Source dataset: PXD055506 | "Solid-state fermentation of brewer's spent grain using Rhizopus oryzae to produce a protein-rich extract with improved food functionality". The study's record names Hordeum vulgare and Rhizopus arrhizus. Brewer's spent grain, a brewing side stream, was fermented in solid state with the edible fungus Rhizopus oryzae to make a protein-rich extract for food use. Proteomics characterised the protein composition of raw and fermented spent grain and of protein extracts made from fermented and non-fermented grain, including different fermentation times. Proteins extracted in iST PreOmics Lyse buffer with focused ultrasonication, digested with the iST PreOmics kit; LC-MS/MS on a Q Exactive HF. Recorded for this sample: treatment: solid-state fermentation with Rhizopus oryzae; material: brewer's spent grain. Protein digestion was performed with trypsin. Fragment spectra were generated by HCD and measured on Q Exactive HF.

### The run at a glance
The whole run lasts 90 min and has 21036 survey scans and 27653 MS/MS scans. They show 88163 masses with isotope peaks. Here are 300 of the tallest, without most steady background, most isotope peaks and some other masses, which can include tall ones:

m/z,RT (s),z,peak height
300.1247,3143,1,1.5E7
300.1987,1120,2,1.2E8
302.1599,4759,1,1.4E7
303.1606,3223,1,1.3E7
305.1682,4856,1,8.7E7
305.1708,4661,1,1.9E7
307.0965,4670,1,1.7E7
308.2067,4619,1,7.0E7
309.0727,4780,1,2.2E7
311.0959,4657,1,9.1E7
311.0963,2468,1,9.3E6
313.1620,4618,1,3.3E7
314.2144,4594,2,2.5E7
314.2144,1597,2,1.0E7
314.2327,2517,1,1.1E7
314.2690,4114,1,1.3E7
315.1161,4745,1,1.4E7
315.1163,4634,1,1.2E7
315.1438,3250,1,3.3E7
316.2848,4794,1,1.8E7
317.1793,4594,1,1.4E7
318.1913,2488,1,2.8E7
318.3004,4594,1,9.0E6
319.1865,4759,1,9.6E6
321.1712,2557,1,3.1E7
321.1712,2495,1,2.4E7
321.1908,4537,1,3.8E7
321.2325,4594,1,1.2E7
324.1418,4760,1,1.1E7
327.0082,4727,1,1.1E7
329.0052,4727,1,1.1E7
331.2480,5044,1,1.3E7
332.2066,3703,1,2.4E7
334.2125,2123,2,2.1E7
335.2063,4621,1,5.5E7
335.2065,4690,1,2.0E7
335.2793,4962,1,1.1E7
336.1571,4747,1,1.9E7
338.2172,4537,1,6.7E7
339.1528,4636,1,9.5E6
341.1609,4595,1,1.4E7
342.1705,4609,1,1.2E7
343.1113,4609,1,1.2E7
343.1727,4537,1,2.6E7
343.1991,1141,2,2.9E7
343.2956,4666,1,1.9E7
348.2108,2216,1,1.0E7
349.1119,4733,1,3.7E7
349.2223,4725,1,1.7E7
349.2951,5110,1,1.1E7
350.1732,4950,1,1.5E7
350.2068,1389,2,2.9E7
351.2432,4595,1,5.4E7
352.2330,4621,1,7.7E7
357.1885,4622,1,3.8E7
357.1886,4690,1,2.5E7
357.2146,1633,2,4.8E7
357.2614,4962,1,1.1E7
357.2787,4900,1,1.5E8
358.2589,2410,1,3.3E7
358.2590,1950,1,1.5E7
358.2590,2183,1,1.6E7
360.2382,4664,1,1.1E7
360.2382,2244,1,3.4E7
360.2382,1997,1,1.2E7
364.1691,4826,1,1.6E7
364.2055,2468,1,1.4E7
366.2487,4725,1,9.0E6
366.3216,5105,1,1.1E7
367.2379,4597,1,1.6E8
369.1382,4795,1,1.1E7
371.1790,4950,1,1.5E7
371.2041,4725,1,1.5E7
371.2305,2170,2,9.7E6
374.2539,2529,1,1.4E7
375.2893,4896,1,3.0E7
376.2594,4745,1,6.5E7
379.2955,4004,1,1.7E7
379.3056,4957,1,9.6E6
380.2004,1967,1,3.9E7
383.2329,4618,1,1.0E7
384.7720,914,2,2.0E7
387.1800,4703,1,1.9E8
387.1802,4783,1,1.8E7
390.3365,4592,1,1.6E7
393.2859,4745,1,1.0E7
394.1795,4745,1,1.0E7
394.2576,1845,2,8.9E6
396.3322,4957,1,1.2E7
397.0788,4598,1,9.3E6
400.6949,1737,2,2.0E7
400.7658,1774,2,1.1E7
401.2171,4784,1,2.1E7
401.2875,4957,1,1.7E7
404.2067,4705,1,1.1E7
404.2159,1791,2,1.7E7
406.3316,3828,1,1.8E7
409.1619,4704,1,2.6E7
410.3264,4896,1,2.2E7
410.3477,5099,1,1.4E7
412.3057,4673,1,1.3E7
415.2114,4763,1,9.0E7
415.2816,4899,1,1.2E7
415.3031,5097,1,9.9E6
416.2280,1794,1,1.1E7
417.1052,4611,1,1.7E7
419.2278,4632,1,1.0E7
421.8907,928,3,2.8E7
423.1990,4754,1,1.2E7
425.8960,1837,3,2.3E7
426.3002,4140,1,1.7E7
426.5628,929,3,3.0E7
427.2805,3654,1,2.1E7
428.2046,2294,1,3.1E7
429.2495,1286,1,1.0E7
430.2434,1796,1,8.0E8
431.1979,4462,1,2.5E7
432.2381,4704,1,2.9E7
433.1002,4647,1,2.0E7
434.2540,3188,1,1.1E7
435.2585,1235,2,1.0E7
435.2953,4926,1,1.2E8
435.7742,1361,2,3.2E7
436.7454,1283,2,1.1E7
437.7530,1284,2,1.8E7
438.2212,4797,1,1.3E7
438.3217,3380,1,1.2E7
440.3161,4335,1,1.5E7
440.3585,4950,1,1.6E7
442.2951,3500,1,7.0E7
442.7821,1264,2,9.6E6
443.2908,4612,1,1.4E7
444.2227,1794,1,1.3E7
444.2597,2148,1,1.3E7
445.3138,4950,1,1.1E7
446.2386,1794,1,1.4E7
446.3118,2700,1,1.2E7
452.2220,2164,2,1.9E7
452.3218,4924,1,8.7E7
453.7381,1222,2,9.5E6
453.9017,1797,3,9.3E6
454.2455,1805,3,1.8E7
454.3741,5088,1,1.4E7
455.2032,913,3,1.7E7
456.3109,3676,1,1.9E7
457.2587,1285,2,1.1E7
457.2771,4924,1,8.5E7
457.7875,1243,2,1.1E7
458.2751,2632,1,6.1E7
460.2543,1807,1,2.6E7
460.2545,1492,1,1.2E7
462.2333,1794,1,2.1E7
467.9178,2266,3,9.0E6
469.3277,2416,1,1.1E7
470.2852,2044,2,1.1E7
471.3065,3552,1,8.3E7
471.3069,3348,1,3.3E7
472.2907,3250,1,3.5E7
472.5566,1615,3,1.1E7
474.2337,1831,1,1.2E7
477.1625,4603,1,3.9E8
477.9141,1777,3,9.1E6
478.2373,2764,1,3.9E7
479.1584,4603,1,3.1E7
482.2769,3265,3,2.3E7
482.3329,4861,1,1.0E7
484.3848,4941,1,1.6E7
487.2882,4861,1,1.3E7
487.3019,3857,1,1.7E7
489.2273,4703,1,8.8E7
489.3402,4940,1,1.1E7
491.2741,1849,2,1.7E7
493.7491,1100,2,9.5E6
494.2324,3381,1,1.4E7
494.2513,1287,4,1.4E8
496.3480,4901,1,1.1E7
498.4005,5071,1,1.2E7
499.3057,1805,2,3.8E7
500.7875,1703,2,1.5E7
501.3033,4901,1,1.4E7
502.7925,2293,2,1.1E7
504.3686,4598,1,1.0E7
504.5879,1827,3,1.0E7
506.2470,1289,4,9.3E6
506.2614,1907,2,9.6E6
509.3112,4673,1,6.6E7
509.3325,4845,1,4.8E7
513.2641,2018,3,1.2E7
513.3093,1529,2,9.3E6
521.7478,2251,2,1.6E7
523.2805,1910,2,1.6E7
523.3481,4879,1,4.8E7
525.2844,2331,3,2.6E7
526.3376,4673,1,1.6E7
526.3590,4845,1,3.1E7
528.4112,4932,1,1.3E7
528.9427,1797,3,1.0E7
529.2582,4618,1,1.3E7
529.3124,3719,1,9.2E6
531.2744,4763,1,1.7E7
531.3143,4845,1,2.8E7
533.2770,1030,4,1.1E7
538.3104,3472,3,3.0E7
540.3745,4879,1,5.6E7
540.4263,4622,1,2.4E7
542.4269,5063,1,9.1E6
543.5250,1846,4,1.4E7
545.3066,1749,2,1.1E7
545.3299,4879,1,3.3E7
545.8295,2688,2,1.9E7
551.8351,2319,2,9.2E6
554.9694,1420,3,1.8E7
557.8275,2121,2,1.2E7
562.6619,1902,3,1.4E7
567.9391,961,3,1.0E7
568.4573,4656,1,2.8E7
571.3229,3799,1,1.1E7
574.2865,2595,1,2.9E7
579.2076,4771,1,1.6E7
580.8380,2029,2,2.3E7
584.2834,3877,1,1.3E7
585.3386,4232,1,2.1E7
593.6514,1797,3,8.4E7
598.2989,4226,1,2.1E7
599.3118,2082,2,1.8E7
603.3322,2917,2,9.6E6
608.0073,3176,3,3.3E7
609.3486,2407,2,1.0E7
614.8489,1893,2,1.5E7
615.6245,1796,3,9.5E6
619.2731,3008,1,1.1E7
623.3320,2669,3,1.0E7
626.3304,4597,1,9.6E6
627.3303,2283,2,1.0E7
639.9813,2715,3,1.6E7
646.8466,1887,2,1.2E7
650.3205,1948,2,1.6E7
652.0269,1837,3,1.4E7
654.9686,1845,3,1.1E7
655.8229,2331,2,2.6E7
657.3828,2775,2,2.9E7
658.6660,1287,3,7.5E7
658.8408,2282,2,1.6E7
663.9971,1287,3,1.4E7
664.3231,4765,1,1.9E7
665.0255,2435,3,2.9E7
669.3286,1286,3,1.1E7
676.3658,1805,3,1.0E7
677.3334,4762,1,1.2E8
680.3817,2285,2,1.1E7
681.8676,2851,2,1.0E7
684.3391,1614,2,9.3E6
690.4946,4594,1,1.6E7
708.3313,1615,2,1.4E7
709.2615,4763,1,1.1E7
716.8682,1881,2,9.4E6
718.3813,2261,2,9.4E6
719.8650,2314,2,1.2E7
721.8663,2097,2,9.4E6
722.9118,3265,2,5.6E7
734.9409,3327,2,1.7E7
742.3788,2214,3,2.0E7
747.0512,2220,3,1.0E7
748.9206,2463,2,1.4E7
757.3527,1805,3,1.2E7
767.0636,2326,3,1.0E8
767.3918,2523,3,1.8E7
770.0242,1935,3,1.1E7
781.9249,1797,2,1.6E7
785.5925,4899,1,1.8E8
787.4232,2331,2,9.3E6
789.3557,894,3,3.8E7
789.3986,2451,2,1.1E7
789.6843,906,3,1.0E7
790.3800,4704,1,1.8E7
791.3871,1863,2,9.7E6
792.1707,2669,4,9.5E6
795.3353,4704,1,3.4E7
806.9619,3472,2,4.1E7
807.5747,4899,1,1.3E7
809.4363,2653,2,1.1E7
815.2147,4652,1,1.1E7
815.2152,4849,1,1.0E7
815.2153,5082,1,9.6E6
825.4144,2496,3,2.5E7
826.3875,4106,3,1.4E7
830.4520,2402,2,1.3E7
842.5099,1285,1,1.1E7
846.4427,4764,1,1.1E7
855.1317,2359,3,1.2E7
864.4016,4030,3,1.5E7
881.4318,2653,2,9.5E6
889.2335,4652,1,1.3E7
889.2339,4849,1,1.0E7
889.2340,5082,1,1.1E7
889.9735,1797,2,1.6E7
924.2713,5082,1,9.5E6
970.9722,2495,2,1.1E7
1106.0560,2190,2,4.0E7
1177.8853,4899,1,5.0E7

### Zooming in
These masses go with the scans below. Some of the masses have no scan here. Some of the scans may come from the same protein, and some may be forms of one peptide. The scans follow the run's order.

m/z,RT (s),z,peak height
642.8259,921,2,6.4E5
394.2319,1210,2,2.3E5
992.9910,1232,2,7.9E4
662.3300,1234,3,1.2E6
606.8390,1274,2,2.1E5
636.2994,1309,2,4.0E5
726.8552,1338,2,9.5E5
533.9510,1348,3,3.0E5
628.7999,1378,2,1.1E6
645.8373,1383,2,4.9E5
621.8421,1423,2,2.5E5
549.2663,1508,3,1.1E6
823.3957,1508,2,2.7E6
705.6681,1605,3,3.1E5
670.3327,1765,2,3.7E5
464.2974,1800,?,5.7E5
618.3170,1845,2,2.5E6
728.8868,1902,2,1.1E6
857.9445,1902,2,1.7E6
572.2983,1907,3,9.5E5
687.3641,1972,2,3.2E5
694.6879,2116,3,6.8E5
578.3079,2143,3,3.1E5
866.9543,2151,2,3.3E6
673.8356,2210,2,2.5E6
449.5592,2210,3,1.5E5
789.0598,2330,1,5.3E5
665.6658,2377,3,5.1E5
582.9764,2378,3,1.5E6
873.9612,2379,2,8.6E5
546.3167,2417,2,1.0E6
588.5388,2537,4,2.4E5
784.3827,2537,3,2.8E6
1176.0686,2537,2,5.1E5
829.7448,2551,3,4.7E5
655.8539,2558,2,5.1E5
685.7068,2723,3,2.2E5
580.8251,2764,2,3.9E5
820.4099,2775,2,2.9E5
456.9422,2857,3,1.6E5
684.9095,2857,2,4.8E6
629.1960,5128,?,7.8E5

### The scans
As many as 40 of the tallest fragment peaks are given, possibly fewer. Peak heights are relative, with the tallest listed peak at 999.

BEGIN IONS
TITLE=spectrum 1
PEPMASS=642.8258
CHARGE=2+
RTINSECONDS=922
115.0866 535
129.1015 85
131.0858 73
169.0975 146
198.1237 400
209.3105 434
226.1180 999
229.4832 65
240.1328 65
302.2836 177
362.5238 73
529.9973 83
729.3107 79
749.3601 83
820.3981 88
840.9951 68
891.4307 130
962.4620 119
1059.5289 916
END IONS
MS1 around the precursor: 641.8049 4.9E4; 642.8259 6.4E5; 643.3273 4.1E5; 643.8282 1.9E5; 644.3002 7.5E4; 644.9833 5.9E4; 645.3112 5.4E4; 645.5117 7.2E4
Best hit: PQPAAASDESIAK [90%]
Protein: Uncharacterized protein (G6F51_001621, A0A9P6YLP1)
Peak annotations: 749.3601 -> y7, 820.3981 -> y8, 891.4307 -> y9, 962.4620 -> y10, 1059.5289 -> y11, 226.1180 -> b2, 129.1015 -> y1-H2O, 198.1237 -> a2, 169.0975 -> int. PA, 240.1328 -> int. PAA

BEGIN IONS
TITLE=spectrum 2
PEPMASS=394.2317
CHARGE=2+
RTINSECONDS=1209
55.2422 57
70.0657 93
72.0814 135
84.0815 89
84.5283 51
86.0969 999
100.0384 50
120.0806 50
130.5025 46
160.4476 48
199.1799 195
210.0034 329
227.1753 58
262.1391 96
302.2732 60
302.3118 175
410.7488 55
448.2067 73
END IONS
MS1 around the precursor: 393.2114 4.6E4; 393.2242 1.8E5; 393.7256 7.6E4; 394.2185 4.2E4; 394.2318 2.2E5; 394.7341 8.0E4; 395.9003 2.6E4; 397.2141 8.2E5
Best hit: LLIADDK [45%] or ILIADDK [45%]
Protein: phospholipase D (G6F64_007777, A0A9P6X654)
Peak annotations for the leading candidate: 262.1391 -> y2, 448.2067 -> y4, 227.1753 -> b2, 199.1799 -> a2, 84.0815 -> Imm-K-NH3, 86.0969 -> Imm-L/I

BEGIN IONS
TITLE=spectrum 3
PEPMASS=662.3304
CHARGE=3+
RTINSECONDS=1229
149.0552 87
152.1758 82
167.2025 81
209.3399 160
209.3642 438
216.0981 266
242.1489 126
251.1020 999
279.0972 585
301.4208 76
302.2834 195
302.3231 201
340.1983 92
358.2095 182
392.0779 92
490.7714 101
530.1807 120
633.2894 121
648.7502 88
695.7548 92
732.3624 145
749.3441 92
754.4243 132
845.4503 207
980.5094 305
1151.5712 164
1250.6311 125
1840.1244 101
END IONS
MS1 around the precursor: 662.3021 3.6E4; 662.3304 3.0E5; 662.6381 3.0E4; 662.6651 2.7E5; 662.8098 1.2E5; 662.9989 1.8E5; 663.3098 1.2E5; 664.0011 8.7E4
Best hit: DYLQSQVGNPEGPNKPNK [90%]
Protein: Fructose-bisphosphate aldolase (G6F51_003622, A0A9P7CEB8)
Peak annotations: 358.2095 -> y3, 754.4243 -> y7, 980.5094 -> y9, 490.7714 -> y9++, 1151.5712 -> y11, 1250.6311 -> y12, 279.0972 -> b2, 340.1983 -> y3-H2O, 251.1020 -> a2, 216.0981 -> int. QS, 242.1489 -> int. LQ

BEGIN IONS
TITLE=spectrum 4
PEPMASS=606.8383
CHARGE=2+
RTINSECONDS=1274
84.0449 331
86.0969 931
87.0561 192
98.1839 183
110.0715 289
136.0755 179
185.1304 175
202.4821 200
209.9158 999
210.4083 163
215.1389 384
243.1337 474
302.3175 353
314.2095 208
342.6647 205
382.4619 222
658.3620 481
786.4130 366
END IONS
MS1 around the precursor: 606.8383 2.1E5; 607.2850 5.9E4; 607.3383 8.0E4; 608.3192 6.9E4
Best hit: ELLAQGVQAQR [90%]
Protein: Eukaryotic translation initiation factor 3 subunit C (NIP1, A0A9P6XI25)
Peak annotations: 658.3620 -> y6, 786.4130 -> y7, 243.1337 -> b2, 215.1389 -> a2, 185.1304 -> int. LA, 84.0449 -> Imm-E-H2O, 86.0969 -> Imm-L/I

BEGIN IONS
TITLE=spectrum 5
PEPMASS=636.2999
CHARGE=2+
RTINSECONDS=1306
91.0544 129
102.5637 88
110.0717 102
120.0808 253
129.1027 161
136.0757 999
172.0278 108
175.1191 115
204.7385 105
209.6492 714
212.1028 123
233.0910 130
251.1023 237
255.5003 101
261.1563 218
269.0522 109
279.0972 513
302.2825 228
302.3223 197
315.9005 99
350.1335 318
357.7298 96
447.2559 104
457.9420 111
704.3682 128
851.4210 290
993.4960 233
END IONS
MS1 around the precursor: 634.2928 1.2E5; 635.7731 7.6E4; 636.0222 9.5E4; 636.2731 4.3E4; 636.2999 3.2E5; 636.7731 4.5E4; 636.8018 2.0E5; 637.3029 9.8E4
Best hit: YDAAFEQSVNK [99%]
Protein: V-type proton ATPase subunit C (G6F64_008377, A0A9P6X4Z4)
Peak annotations: 261.1563 -> y2, 447.2559 -> y4, 704.3682 -> y6, 851.4210 -> y7, 993.4960 -> y9, 279.0972 -> b2, 350.1335 -> b3, 129.1027 -> y1-H2O, 251.1023 -> a2, 120.0808 -> Imm-F, 136.0757 -> Imm-Y

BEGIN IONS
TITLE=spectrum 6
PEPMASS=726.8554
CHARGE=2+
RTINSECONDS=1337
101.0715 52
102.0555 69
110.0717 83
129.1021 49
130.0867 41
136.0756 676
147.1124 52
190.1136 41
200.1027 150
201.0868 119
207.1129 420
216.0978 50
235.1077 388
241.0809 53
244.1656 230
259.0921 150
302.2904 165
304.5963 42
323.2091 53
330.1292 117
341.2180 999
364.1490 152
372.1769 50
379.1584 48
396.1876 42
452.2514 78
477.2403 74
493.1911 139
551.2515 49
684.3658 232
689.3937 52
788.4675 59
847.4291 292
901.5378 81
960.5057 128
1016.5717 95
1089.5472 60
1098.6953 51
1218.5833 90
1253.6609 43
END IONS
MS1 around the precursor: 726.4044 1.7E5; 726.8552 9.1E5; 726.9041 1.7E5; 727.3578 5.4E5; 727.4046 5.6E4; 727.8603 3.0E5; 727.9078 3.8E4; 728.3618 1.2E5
Best hit: YAEEIYSQQPPK [99%]
Protein: Multifunctional fusion protein (G6F51_010057, A0A9P6Y2N9)
Peak annotations: 147.1124 -> y1, 244.1656 -> y2, 341.2180 -> y3, 684.3658 -> y6, 847.4291 -> y7, 960.5057 -> y8, 1089.5472 -> y9, 235.1077 -> b2, 364.1490 -> b3, 493.1911 -> b4, 129.1021 -> y1-H2O, 130.0867 -> y1-NH3, 323.2091 -> y3-H2O, 452.2514 -> y4-NH3, 207.1129 -> a2, 201.0868 -> int. AE, 216.0978 -> int. SQ, 241.0809 -> int. EE-H2O, 259.0921 -> int. EE, 330.1292 -> int. AEE, 372.1769 -> int. EEI, 379.1584 -> int. YSQ, 101.0715 -> Imm-Q, 102.0555 -> Imm-E, 136.0756 -> Imm-Y

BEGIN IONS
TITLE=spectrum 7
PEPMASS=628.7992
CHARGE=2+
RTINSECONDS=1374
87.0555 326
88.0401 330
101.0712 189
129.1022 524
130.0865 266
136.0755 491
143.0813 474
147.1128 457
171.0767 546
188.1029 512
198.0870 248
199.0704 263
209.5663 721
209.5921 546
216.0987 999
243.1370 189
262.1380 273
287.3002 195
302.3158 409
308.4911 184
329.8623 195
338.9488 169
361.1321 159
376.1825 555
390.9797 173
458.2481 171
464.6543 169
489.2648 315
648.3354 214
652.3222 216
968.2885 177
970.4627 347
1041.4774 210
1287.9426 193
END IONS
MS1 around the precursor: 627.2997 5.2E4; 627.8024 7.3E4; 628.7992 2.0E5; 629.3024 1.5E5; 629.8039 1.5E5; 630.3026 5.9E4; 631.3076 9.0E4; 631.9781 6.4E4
Best hit: NTAGNFYINDK [99%]
Protein: Multifunctional fusion protein (G6F51_010057, A0A9P6Y2N9)
Peak annotations: 147.1128 -> y1, 262.1380 -> y2, 376.1825 -> y3, 489.2648 -> y4, 652.3222 -> y5, 970.4627 -> y8, 216.0987 -> b2, 129.1022 -> y1-H2O, 130.0865 -> y1-NH3, 198.0870 -> b2-H2O, 199.0704 -> b2-NH3, 87.0555 -> a1, 188.1029 -> a2, 88.0401 -> Imm-D, 136.0755 -> Imm-Y

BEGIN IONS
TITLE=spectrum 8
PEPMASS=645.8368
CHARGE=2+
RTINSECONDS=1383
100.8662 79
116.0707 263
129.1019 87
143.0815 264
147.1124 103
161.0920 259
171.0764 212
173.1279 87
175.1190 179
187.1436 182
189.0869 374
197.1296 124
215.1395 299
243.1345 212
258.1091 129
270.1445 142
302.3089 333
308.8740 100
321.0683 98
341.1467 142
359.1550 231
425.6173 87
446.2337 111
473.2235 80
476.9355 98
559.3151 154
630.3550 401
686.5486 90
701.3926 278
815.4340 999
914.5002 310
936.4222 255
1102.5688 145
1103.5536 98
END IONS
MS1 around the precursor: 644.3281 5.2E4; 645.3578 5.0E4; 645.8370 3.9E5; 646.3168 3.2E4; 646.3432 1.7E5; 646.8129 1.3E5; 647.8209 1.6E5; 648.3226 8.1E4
Best hit: STSTVNAALEAAR [99%]
Protein: Fructose-bisphosphate aldolase (G6F51_003622, A0A9P7CEB8)
Peak annotations: 175.1190 -> y1, 446.2337 -> y4, 559.3151 -> y5, 630.3550 -> y6, 701.3926 -> y7, 815.4340 -> y8, 914.5002 -> y9, 1102.5688 -> y11, 189.0869 -> b2, 171.0764 -> b2-H2O, 258.1091 -> b3-H2O, 359.1550 -> b4-H2O, 161.0920 -> a2, 143.0815 -> int. AA, 215.1395 -> int. LE-CO, 243.1345 -> int. LE

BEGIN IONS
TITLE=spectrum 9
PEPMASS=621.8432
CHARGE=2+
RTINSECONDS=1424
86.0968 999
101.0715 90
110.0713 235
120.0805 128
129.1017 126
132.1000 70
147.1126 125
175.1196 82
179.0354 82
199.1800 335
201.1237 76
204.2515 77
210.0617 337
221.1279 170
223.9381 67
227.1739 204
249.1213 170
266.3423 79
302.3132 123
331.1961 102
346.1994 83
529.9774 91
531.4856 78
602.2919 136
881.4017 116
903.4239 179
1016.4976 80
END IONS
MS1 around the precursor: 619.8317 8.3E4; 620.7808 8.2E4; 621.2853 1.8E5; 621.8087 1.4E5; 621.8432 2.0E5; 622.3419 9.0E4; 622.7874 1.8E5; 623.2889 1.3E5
Best hit: ILLTEAPM[Oxidation]NPK [90%]
Protein: Actin-related protein 2 (G6F51_011990, A0A9P6XXE5)
Peak annotations: 147.1126 -> y1, 602.2919 -> y5, 903.4239 -> y8, 1016.4976 -> y9, 227.1739 -> b2, 129.1017 -> y1-H2O, 199.1800 -> a2, 86.0968 -> Imm-L/I

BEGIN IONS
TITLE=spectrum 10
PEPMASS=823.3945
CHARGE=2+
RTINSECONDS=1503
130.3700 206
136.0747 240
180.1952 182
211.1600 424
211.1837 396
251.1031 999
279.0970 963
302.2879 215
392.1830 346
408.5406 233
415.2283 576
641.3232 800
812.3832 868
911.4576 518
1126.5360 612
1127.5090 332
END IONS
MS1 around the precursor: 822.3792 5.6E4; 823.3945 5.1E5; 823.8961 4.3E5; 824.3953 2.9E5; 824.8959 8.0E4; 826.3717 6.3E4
Compared with scan 3, the neutral mass is about 339.19 Da lighter. Recurring here: scan 3's b2. Moved by the same mass: scan 3's y7 to 415.2283 (y4 here), y9 to 641.3232 (y6 here), y11 to 812.3832 (y8 here).
Best hit: DYLQSQVGNPEGPNK [99%]
Protein: Fructose-bisphosphate aldolase (G6F51_003622, A0A9P7CEB8)
Peak annotations: 415.2283 -> y4, 641.3232 -> y6, 812.3832 -> y8, 911.4576 -> y9, 1126.5360 -> y11, 279.0970 -> b2, 392.1830 -> b3, 251.1031 -> a2, 136.0747 -> Imm-Y

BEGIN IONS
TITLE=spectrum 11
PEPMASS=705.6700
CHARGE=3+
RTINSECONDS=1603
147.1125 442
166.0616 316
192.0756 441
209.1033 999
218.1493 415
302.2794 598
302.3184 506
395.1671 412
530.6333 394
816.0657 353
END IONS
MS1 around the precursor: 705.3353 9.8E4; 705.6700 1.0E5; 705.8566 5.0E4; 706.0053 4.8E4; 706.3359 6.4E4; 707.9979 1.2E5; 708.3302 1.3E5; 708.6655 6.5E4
Best hit: AHGEPLFSSHM[Oxidation]LDLSEEAK isolated at M+1 [60%]
Protein: Fructose-bisphosphate aldolase (G6F51_003622, A0A9P7CEB8), if the peptide is right
Peak annotations: 147.1125 -> y1, 218.1493 -> y2, 209.1033 -> b2, 395.1671 -> b4

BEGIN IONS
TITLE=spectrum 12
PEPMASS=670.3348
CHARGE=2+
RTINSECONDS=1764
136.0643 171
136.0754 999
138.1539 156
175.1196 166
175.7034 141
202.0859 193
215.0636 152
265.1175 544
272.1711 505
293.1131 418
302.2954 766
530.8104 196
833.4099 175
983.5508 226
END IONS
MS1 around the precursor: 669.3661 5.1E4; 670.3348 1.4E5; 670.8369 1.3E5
Best hit: YETLTDM[Oxidation]VVPR [90%]
Protein: V-type proton ATPase subunit C (G6F64_008377, A0A9P6X4Z4)
Peak annotations: 175.1196 -> y1, 272.1711 -> y2, 833.4099 -> y7, 293.1131 -> b2, 983.5508 -> y9-CH4SO, 265.1175 -> a2, 136.0754 -> Imm-Y

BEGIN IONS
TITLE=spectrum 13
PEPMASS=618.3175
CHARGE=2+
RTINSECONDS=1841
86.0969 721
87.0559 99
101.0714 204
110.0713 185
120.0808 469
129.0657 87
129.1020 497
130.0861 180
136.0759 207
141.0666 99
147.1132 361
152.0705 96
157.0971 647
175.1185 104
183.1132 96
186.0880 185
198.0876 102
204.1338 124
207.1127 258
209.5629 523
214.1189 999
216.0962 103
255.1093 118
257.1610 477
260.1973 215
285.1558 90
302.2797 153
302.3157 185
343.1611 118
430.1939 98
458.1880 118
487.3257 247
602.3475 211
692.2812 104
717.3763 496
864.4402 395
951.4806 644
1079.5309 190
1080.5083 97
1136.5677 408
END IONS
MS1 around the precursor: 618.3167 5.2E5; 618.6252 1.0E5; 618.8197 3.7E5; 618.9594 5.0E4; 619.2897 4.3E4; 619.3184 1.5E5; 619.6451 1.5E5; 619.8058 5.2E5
Best hit: VGGASFDDNLIK [99%]
Protein: Uncharacterized protein (G6F51_010516, A0A9P6Y1B4)
Peak annotations: 147.1132 -> y1, 260.1973 -> y2, 487.3257 -> y4, 602.3475 -> y5, 717.3763 -> y6, 864.4402 -> y7, 951.4806 -> y8, 1079.5309 -> y10, 1136.5677 -> y11, 157.0971 -> b2, 214.1189 -> b3, 285.1558 -> b4, 130.0861 -> y1-NH3, 129.1020 -> a2, 257.1610 -> a4, 101.0714 -> int. GA-CO, 129.0657 -> int. GA, 186.0880 -> int. GGA, 198.0876 -> int. GAS-H2O, 216.0962 -> int. GAS, 343.1611 -> int. DNL, 458.1880 -> int. DDNL, 86.0969 -> Imm-L/I, 87.0559 -> Imm-N, 120.0808 -> Imm-F

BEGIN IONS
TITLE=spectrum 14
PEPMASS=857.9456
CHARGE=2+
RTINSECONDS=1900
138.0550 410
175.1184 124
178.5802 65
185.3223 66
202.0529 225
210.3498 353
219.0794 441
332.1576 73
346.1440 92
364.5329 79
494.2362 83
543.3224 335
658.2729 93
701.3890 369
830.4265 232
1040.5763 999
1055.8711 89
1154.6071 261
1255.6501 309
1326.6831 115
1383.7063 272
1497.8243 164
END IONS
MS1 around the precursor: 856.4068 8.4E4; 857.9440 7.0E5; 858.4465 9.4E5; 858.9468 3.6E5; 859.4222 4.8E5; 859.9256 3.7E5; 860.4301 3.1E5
Best hit: AM[Oxidation]IGATNPLESAPGTIR [99%]
Protein: Nucleoside diphosphate kinase (G6F51_004413, A0A9P7BPE9)
Peak annotations: 175.1184 -> y1, 543.3224 -> y5, 701.3890 -> y7, 830.4265 -> y8, 1040.5763 -> y10, 1154.6071 -> y11, 1255.6501 -> y12, 1326.6831 -> y13, 1383.7063 -> y14, 219.0794 -> b2, 332.1576 -> b3, 658.2729 -> b7-NH3

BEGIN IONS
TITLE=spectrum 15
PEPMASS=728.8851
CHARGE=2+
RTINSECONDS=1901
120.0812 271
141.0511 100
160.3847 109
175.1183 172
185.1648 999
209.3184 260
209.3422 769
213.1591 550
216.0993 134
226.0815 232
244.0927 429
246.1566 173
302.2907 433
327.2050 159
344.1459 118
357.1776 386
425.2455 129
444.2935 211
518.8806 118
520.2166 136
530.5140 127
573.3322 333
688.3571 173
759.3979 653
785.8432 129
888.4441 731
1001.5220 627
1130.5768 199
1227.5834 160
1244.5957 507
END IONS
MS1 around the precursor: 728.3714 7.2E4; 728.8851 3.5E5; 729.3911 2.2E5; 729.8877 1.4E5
Best hit: VLNELEADEVVAR [99%]
Protein: Uncharacterized protein (G6F51_010516, A0A9P6Y1B4)
Peak annotations: 175.1183 -> y1, 246.1566 -> y2, 444.2935 -> y4, 573.3322 -> y5, 688.3571 -> y6, 759.3979 -> y7, 888.4441 -> y8, 1001.5220 -> y9, 1130.5768 -> y10, 1244.5957 -> y11, 213.1591 -> b2, 327.2050 -> b3, 1227.5834 -> y11-NH3, 185.1648 -> a2, 216.0993 -> int. NE-CO, 226.0815 -> int. NE-H2O, 244.0927 -> int. NE, 344.1459 -> int. DEV, 357.1776 -> int. LNE

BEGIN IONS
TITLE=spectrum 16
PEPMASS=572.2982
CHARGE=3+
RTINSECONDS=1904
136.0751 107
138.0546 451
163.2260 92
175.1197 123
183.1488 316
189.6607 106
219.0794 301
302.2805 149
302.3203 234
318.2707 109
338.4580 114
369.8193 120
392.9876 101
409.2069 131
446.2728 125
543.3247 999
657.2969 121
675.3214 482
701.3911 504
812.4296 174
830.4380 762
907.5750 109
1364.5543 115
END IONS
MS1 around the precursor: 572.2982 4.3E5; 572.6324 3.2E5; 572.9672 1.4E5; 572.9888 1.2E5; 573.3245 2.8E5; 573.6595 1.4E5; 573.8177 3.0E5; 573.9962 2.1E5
Same neutral mass as scan 14, at another charge and at about the same time. Shared peaks include scan 14's b2, y1, y5, y7 and y8.
Best hit: AM[Oxidation]IGATNPLESAPGTIR [90%]
Protein: Nucleoside diphosphate kinase (G6F51_004413, A0A9P7BPE9)
Peak annotations: 175.1197 -> y1, 446.2728 -> y4, 543.3247 -> y5, 701.3911 -> y7, 830.4380 -> y8, 219.0794 -> b2, 675.3214 -> b7, 812.4296 -> y8-H2O, 657.2969 -> b7-H2O

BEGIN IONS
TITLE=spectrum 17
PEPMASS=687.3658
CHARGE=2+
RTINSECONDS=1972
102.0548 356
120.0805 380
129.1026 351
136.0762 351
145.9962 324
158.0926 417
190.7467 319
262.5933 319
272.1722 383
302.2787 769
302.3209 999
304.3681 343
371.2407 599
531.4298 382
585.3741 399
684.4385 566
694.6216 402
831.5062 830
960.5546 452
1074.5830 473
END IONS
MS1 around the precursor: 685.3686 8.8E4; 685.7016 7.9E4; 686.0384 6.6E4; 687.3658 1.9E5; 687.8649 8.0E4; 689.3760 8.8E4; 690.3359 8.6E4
Best hit: NANNEFVTIVPR [99%]
Protein: Uncharacterized protein (G6F51_010516, A0A9P6Y1B4)
Peak annotations: 272.1722 -> y2, 371.2407 -> y3, 585.3741 -> y5, 684.4385 -> y6, 831.5062 -> y7, 960.5546 -> y8, 1074.5830 -> y9, 158.0926 -> a2, 102.0548 -> Imm-E, 120.0805 -> Imm-F

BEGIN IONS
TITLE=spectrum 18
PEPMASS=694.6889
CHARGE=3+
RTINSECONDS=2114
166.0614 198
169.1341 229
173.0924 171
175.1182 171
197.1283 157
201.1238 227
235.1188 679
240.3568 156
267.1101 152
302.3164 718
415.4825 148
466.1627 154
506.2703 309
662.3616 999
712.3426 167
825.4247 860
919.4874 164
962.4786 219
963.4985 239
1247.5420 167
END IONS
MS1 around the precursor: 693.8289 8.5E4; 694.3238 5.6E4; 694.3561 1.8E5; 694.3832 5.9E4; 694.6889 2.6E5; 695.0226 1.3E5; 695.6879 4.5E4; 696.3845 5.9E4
Best hit: EAPHTVIELEHYGVPFSR isolated at M+1 [90%]
Protein: Succinate dehydrogenase [ubiquinone] flavoprotein subunit, mitochondrial (G6F64_001589, A0A9P6XI50)
Peak annotations: 175.1182 -> y1, 506.2703 -> y4, 662.3616 -> y6, 825.4247 -> y7, 962.4786 -> y8, 173.0924 -> a2, 169.1341 -> int. VP-CO, 197.1283 -> int. VP, 201.1238 -> int. TV, 235.1188 -> int. PH, 267.1101 -> int. EH

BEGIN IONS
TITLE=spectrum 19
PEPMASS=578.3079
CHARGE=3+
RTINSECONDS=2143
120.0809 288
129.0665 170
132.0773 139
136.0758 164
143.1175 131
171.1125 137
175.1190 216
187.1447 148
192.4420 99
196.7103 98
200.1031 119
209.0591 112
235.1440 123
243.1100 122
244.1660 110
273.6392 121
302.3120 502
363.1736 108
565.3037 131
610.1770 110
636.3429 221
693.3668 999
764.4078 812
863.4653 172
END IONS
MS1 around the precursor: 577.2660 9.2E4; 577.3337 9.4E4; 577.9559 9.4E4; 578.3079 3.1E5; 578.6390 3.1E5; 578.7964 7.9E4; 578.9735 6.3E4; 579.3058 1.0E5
Best hit: NQEASVIGAVAGAQYVR [90%]
Protein: Fructose-bisphosphate aldolase (G6F51_003622, A0A9P7CEB8)
Peak annotations: 175.1190 -> y1, 565.3037 -> y4, 636.3429 -> y5, 693.3668 -> y6, 764.4078 -> y7, 863.4653 -> y8, 243.1100 -> b2, 129.0665 -> int. GA, 143.1175 -> int. IG-CO, 171.1125 -> int. IG, 200.1031 -> int. AQ, 136.0758 -> Imm-Y

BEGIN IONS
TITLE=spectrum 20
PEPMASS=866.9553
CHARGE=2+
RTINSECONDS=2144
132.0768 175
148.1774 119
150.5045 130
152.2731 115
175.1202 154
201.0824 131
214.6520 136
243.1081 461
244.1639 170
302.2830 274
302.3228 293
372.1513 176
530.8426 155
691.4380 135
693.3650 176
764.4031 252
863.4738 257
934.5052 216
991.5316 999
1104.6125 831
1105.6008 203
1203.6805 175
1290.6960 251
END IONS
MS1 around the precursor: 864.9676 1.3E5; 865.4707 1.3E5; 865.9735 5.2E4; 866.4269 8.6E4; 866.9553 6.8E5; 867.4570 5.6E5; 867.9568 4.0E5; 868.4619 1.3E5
Same neutral mass as scan 19, in a different charge state and at about the same time. The peaks in common include that scan's b2, y1, y6, y7 and y8.
Best hit: NQEASVIGAVAGAQYVR [99%]
Protein: Fructose-bisphosphate aldolase (G6F51_003622, A0A9P7CEB8)
Peak annotations: 175.1202 -> y1, 693.3650 -> y6, 764.4031 -> y7, 863.4738 -> y8, 934.5052 -> y9, 991.5316 -> y10, 1104.6125 -> y11, 1203.6805 -> y12, 1290.6960 -> y13, 243.1081 -> b2, 372.1513 -> b3

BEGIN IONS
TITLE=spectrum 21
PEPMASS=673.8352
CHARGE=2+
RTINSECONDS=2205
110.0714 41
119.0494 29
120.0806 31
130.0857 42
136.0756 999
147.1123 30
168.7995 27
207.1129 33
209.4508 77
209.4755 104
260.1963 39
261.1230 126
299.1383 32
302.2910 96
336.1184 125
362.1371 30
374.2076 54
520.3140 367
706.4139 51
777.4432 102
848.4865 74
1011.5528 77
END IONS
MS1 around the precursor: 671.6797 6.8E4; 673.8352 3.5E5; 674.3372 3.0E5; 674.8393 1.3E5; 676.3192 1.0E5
Best hit: DGYYAASVPYIK [99%]
Protein: Glutathione S-transferase (G6F51_006232, A0A9P7CB09)
Peak annotations: 147.1123 -> y1, 260.1963 -> y2, 520.3140 -> y4, 706.4139 -> y6, 777.4432 -> y7, 848.4865 -> y8, 1011.5528 -> y9, 336.1184 -> b3, 130.0857 -> y1-NH3, 261.1230 -> int. PY, 374.2076 -> int. PYI, 136.0756 -> Imm-Y

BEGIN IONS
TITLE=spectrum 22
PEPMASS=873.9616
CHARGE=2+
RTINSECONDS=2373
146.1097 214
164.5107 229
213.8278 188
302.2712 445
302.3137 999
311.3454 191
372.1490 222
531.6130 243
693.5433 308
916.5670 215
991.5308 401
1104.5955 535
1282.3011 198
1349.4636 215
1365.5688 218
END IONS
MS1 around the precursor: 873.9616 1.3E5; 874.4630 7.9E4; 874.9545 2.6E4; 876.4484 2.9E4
Best hit: NQEASIIGAVAGAQYVR [40%] or NQEASILGAVAGAQYVR [20%]
Protein: a variant or close relative of Fructose-bisphosphate aldolase (G6F51_003622, A0A9P7CEB8), if the peptide is right
Peak annotations for the leading candidate: 991.5308 -> y10, 1104.5955 -> y11, 372.1490 -> b3

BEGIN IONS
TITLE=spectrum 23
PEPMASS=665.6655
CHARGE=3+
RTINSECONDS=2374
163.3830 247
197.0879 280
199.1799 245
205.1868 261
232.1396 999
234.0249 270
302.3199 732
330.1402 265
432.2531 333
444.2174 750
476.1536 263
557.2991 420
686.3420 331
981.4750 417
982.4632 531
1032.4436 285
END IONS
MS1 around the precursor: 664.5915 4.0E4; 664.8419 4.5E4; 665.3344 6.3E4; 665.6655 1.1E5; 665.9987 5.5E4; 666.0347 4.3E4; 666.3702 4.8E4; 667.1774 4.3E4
Best hit: LGNETTTLVESYELPDGR isolated at M+1 [60%]
Protein: Actin-related protein 2 (G6F51_011990, A0A9P6XXE5), if the peptide is right
Peak annotations: 232.1396 -> y2, 444.2174 -> y4, 557.2991 -> y5, 686.3420 -> y6, 330.1402 -> y3-NH3

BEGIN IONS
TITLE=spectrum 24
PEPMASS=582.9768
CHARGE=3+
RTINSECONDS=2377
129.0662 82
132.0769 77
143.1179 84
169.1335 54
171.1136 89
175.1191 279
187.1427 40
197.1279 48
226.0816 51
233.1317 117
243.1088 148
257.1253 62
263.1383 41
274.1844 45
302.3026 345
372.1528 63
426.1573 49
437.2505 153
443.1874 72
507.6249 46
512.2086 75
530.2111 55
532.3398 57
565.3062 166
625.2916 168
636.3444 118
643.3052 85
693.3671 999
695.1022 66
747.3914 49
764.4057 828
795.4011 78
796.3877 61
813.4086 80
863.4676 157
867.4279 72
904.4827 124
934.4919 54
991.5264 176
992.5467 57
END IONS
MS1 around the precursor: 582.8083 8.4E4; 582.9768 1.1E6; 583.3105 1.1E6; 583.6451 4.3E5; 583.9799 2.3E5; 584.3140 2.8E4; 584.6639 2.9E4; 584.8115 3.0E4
Best hit: NQEASIIGAVAGAQYVR [65%] or NQEASILGAVAGAQYVR [35%]
Protein: a variant or close relative of Fructose-bisphosphate aldolase (G6F51_003622, A0A9P7CEB8)
Peak annotations for the leading candidate: 175.1191 -> y1, 274.1844 -> y2, 437.2505 -> y3, 565.3062 -> y4, 636.3444 -> y5, 693.3671 -> y6, 764.4057 -> y7, 863.4676 -> y8, 934.4919 -> y9, 991.5264 -> y10, 243.1088 -> b2, 372.1528 -> b3, 443.1874 -> b4, 530.2111 -> b5, 643.3052 -> b6, 813.4086 -> b8, 747.3914 -> y7-NH3, 226.0816 -> b2-NH3, 426.1573 -> b4-NH3, 512.2086 -> b5-H2O, 625.2916 -> b6-H2O, 795.4011 -> b8-H2O, 796.3877 -> b8-NH3, 867.4279 -> b9-NH3, 129.0662 -> int. GA, 143.1179 -> int. IG-CO, 171.1136 -> int. IG, 257.1253 -> int. GAQ, 263.1383 -> int. YV

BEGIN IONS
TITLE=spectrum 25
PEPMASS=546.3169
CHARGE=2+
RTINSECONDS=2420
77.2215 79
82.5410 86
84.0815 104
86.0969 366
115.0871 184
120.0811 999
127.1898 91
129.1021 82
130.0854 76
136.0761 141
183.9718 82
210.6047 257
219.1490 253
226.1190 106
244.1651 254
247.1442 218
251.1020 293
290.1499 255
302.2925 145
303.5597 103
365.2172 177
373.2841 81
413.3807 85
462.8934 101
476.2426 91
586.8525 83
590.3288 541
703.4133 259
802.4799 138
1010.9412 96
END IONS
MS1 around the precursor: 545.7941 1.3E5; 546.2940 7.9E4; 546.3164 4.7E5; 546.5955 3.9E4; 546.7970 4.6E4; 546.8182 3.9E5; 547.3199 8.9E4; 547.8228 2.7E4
Best hit: AAFVLPQFAK [90%]
Protein: PABS domain-containing protein (G6F51_005467, A0A9P7CBC6)
Peak annotations: 365.2172 -> y3, 590.3288 -> y5, 703.4133 -> y6, 802.4799 -> y7, 290.1499 -> b3, 129.1021 -> y1-H2O, 130.0854 -> y1-NH3, 115.0871 -> a2, 219.1490 -> int. FV-CO, 226.1190 -> int. PQ, 247.1442 -> int. FV, 84.0815 -> Imm-K-NH3, 86.0969 -> Imm-L/I, 120.0811 -> Imm-F

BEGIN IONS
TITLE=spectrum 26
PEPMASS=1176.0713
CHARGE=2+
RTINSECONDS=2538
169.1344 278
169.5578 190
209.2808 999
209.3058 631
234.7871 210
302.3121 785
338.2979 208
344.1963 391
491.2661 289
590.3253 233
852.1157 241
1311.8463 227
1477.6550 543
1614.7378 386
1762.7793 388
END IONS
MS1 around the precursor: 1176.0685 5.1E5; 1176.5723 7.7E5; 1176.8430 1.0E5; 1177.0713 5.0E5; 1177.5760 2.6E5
Best hit: PVFFVFHGGSGSSEEEIAEAVR [60%]
Protein: Fructose-bisphosphate aldolase (G6F51_003622, A0A9P7CEB8), if the peptide is right
Peak annotations: 1477.6550 -> y15, 1614.7378 -> y16, 344.1963 -> b3, 491.2661 -> b4, 590.3253 -> b5, 169.1344 -> a2

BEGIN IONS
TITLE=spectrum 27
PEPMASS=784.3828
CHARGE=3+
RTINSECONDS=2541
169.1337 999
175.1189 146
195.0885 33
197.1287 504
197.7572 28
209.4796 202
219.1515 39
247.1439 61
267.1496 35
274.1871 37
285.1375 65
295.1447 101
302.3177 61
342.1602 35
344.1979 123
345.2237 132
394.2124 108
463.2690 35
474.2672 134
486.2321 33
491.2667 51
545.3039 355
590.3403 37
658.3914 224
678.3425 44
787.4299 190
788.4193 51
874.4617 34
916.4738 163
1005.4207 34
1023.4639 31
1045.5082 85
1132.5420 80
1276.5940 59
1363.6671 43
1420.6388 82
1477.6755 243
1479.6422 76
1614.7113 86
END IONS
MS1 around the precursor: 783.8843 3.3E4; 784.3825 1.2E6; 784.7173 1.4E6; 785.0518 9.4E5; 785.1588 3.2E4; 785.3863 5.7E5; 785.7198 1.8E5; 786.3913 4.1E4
Best hit: PVFFVFHGGSGSSEEEIAEAVR [99%]
Protein: Fructose-bisphosphate aldolase (G6F51_003622, A0A9P7CEB8)
Peak annotations: 175.1189 -> y1, 274.1871 -> y2, 345.2237 -> y3, 474.2672 -> y4, 545.3039 -> y5, 658.3914 -> y6, 787.4299 -> y7, 394.2124 -> y7++, 916.4738 -> y8, 1045.5082 -> y9, 1276.5940 -> y12, 1420.6388 -> y14, 1477.6755 -> y15, 1614.7113 -> y16, 197.1287 -> b2, 344.1979 -> b3, 491.2667 -> b4, 590.3403 -> b5, 874.4617 -> b7, 1132.5420 -> b11, 169.1337 -> a2, 463.2690 -> a4, 195.0885 -> int. HG, 247.1439 -> int. VF, 267.1496 -> int. FF-CO, 295.1447 -> int. FF

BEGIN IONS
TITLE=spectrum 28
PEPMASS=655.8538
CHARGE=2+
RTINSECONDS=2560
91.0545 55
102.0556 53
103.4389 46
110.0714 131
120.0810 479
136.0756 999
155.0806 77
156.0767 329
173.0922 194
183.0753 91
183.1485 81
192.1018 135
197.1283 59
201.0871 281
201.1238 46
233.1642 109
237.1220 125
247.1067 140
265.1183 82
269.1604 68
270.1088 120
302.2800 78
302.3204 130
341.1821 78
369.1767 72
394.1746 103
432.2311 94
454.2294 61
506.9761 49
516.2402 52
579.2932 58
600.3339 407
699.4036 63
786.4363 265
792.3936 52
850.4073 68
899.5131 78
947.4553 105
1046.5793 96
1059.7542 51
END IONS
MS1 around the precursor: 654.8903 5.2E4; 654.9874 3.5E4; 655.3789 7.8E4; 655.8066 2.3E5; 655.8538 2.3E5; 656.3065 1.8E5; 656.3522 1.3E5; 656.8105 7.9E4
Best hit: YTFISVPALGDK [90%]
Protein: V-type proton ATPase subunit C (G6F64_008377, A0A9P6X4Z4)
Peak annotations: 600.3339 -> y6, 699.4036 -> y7, 786.4363 -> y8, 899.5131 -> y9, 1046.5793 -> y10, 265.1183 -> b2, 247.1067 -> b2-H2O, 394.1746 -> b3-H2O, 237.1220 -> a2, 197.1283 -> int. VP, 201.1238 -> int. IS, 454.2294 -> int. PALGD, 120.0810 -> Imm-F, 136.0756 -> Imm-Y

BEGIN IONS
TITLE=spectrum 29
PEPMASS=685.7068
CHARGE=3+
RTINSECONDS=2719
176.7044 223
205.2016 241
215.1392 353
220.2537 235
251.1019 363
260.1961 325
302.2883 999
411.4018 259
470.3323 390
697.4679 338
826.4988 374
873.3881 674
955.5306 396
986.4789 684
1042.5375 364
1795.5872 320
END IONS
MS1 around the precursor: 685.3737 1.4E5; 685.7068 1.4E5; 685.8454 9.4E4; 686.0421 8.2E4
Best hit: ESLREEEILEEINPIIK isolated at M+1 [90%]
Protein: assimilatory sulfite reductase (NADPH) (G6F51_001663, A0A9P6YLL1)
Peak annotations: 260.1961 -> y2, 470.3323 -> y4, 697.4679 -> y6, 826.4988 -> y7, 955.5306 -> y8, 873.3881 -> b7, 986.4789 -> b8

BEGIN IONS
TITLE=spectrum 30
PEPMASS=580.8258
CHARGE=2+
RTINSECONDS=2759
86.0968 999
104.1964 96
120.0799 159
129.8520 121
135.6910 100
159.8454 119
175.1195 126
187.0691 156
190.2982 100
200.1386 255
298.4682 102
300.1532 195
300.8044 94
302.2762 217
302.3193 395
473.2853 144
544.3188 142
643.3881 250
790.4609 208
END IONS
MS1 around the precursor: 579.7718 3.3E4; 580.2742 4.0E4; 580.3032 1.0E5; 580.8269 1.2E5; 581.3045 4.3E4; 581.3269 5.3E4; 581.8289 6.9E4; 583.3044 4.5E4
Best hit: DALAFVAGLQR [99%]
Protein: Malate synthase (LOC123427059, A0A8I6X558, Hordeum vulgare)
Peak annotations: 175.1195 -> y1, 473.2853 -> y4, 544.3188 -> y5, 643.3881 -> y6, 790.4609 -> y7, 187.0691 -> b2, 300.1532 -> b3, 86.0968 -> Imm-L/I, 120.0799 -> Imm-F

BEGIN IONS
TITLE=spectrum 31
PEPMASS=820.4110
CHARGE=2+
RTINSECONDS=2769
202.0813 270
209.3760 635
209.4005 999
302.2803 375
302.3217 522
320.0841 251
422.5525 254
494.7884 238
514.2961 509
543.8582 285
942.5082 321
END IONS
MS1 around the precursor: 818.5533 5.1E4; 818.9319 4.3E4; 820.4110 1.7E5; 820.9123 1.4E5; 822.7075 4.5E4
Best hit: NSSYFVEWIPNGVK [60%]
Protein: Tubulin beta chain (G6F51_008221, A0A9P6Y771), if the peptide is right
Peak annotations: 514.2961 -> y5, 942.5082 -> y8, 202.0813 -> b2

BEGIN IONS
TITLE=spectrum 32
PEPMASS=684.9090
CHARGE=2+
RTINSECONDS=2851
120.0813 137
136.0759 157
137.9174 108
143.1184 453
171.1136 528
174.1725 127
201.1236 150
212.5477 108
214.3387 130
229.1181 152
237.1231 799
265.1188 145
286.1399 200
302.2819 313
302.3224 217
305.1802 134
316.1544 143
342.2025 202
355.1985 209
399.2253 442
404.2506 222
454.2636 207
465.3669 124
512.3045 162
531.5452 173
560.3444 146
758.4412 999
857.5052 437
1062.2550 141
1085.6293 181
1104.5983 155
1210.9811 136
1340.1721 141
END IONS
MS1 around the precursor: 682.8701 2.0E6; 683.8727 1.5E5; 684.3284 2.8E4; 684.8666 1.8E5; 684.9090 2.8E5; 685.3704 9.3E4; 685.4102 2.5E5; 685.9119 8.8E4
Best hit: GLLDIVPTGVVTGK [99%]
Protein: a variant or close relative of Fructose-bisphosphate aldolase (G6F51_003622, A0A9P7CEB8)
Peak annotations: 305.1802 -> y3, 404.2506 -> y4, 560.3444 -> y6, 758.4412 -> y8, 857.5052 -> y9, 1085.6293 -> y11, 171.1136 -> b2, 399.2253 -> b4, 512.3045 -> b5, 143.1184 -> a2, 201.1236 -> int. VT, 229.1181 -> int. LD, 342.2025 -> int. LLD, 355.1985 -> int. VPTG, 454.2636 -> int. PTGVV

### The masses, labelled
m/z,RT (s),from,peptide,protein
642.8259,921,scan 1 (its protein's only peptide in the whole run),PQPAAASDESIAK,Uncharacterized protein (A0A9P6YLP1) (rests on one peptide)
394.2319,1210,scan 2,LLIADDK (I or L uncertain),phospholipase D (A0A9P6X654)
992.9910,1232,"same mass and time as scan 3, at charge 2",DYLQSQVGNPEGPNKPNK,Fructose-bisphosphate aldolase (A0A9P7CEB8)
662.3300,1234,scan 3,DYLQSQVGNPEGPNKPNK,Fructose-bisphosphate aldolase (A0A9P7CEB8)
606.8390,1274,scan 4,ELLAQGVQAQR,NIP1
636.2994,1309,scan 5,YDAAFEQSVNK,V-type proton ATPase subunit C (A0A9P6X4Z4)
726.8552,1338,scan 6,YAEEIYSQQPPK,Multifunctional fusion protein (A0A9P6Y2N9)
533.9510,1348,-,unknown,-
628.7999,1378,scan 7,NTAGNFYINDK,Multifunctional fusion protein (A0A9P6Y2N9)
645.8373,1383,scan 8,STSTVNAALEAAR,Fructose-bisphosphate aldolase (A0A9P7CEB8)
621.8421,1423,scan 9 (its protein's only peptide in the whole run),ILLTEAPM[Oxidation]NPK,Actin-related protein 2 (A0A9P6XXE5) (rests on one peptide)
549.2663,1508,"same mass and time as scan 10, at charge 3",DYLQSQVGNPEGPNK,Fructose-bisphosphate aldolase (A0A9P7CEB8)
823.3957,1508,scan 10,DYLQSQVGNPEGPNK,Fructose-bisphosphate aldolase (A0A9P7CEB8)
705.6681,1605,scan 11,AHGEPLFSSHM[Oxidation]LDLSEEAK isolated at M+1 (uncertain),"Fructose-bisphosphate aldolase (A0A9P7CEB8), if the peptide is right"
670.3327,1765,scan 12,YETLTDM[Oxidation]VVPR,V-type proton ATPase subunit C (A0A9P6X4Z4)
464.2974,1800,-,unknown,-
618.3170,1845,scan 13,VGGASFDDNLIK,Uncharacterized protein (A0A9P6Y1B4)
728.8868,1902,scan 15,VLNELEADEVVAR,Uncharacterized protein (A0A9P6Y1B4)
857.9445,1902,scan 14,AM[Oxidation]IGATNPLESAPGTIR,Nucleoside diphosphate kinase (A0A9P7BPE9)
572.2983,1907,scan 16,AM[Oxidation]IGATNPLESAPGTIR,Nucleoside diphosphate kinase (A0A9P7BPE9)
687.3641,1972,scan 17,NANNEFVTIVPR,Uncharacterized protein (A0A9P6Y1B4)
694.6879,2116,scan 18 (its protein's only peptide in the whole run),EAPHTVIELEHYGVPFSR isolated at M+1,"Succinate dehydrogenase [ubiquinone] flavoprotein subunit, mitochondrial (A0A9P6XI50) (rests on one peptide)"
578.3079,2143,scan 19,NQEASVIGAVAGAQYVR,Fructose-bisphosphate aldolase (A0A9P7CEB8)
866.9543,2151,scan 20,NQEASVIGAVAGAQYVR,Fructose-bisphosphate aldolase (A0A9P7CEB8)
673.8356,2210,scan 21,DGYYAASVPYIK,Glutathione S-transferase (A0A9P7CB09)
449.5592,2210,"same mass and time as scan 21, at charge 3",DGYYAASVPYIK,Glutathione S-transferase (A0A9P7CB09)
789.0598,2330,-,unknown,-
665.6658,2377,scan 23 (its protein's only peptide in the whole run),LGNETTTLVESYELPDGR isolated at M+1 (uncertain),"Actin-related protein 2 (A0A9P6XXE5), if the peptide is right (rests on one peptide)"
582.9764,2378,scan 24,NQEASIIGAVAGAQYVR (I or L uncertain),a variant or close relative of Fructose-bisphosphate aldolase (A0A9P7CEB8)
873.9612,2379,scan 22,NQEASIIGAVAGAQYVR (only a guess),"a variant or close relative of Fructose-bisphosphate aldolase (A0A9P7CEB8), if the peptide is right"
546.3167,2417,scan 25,AAFVLPQFAK,PABS domain-containing protein (A0A9P7CBC6)
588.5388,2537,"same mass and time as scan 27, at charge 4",PVFFVFHGGSGSSEEEIAEAVR,Fructose-bisphosphate aldolase (A0A9P7CEB8)
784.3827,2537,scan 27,PVFFVFHGGSGSSEEEIAEAVR,Fructose-bisphosphate aldolase (A0A9P7CEB8)
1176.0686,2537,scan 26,PVFFVFHGGSGSSEEEIAEAVR (uncertain),"Fructose-bisphosphate aldolase (A0A9P7CEB8), if the peptide is right"
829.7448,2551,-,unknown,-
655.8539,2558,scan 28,YTFISVPALGDK,V-type proton ATPase subunit C (A0A9P6X4Z4)
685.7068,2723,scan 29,ESLREEEILEEINPIIK isolated at M+1,assimilatory sulfite reductase (NADPH) (A0A9P6YLL1)
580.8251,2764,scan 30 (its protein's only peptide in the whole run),DALAFVAGLQR,Malate synthase (A0A8I6X558) (rests on one peptide)
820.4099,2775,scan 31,NSSYFVEWIPNGVK (uncertain),"Tubulin beta chain (A0A9P6Y771), if the peptide is right"
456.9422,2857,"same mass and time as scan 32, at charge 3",GLLDIVPTGVVTGK,a variant or close relative of Fructose-bisphosphate aldolase (A0A9P7CEB8)
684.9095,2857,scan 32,GLLDIVPTGVVTGK,a variant or close relative of Fructose-bisphosphate aldolase (A0A9P7CEB8)
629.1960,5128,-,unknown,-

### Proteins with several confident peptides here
- Scans 3, 8, 10, 19, 20, 24, 27 and 32: 7 peptides of Fructose-bisphosphate aldolase (G6F51_003622, A0A9P7CEB8) or of its close relatives. Scans 11, 22 and 26 may belong here too.
- Scans 5, 12 and 28: 3 peptides of V-type proton ATPase subunit C (G6F64_008377, A0A9P6X4Z4). These scans cover residues 3-14, 57-67 and 194-204 of its 380 residues.
- Scans 6 and 7: 2 peptides of Multifunctional fusion protein (G6F51_010057, A0A9P6Y2N9). These scans cover residues 163-174 and 489-499 of its 554 residues.
- Scans 13, 15 and 17: 3 peptides of Uncharacterized protein (G6F51_010516, A0A9P6Y1B4). These scans cover residues 231-242, 364-376 and 415-426 of its 545 residues.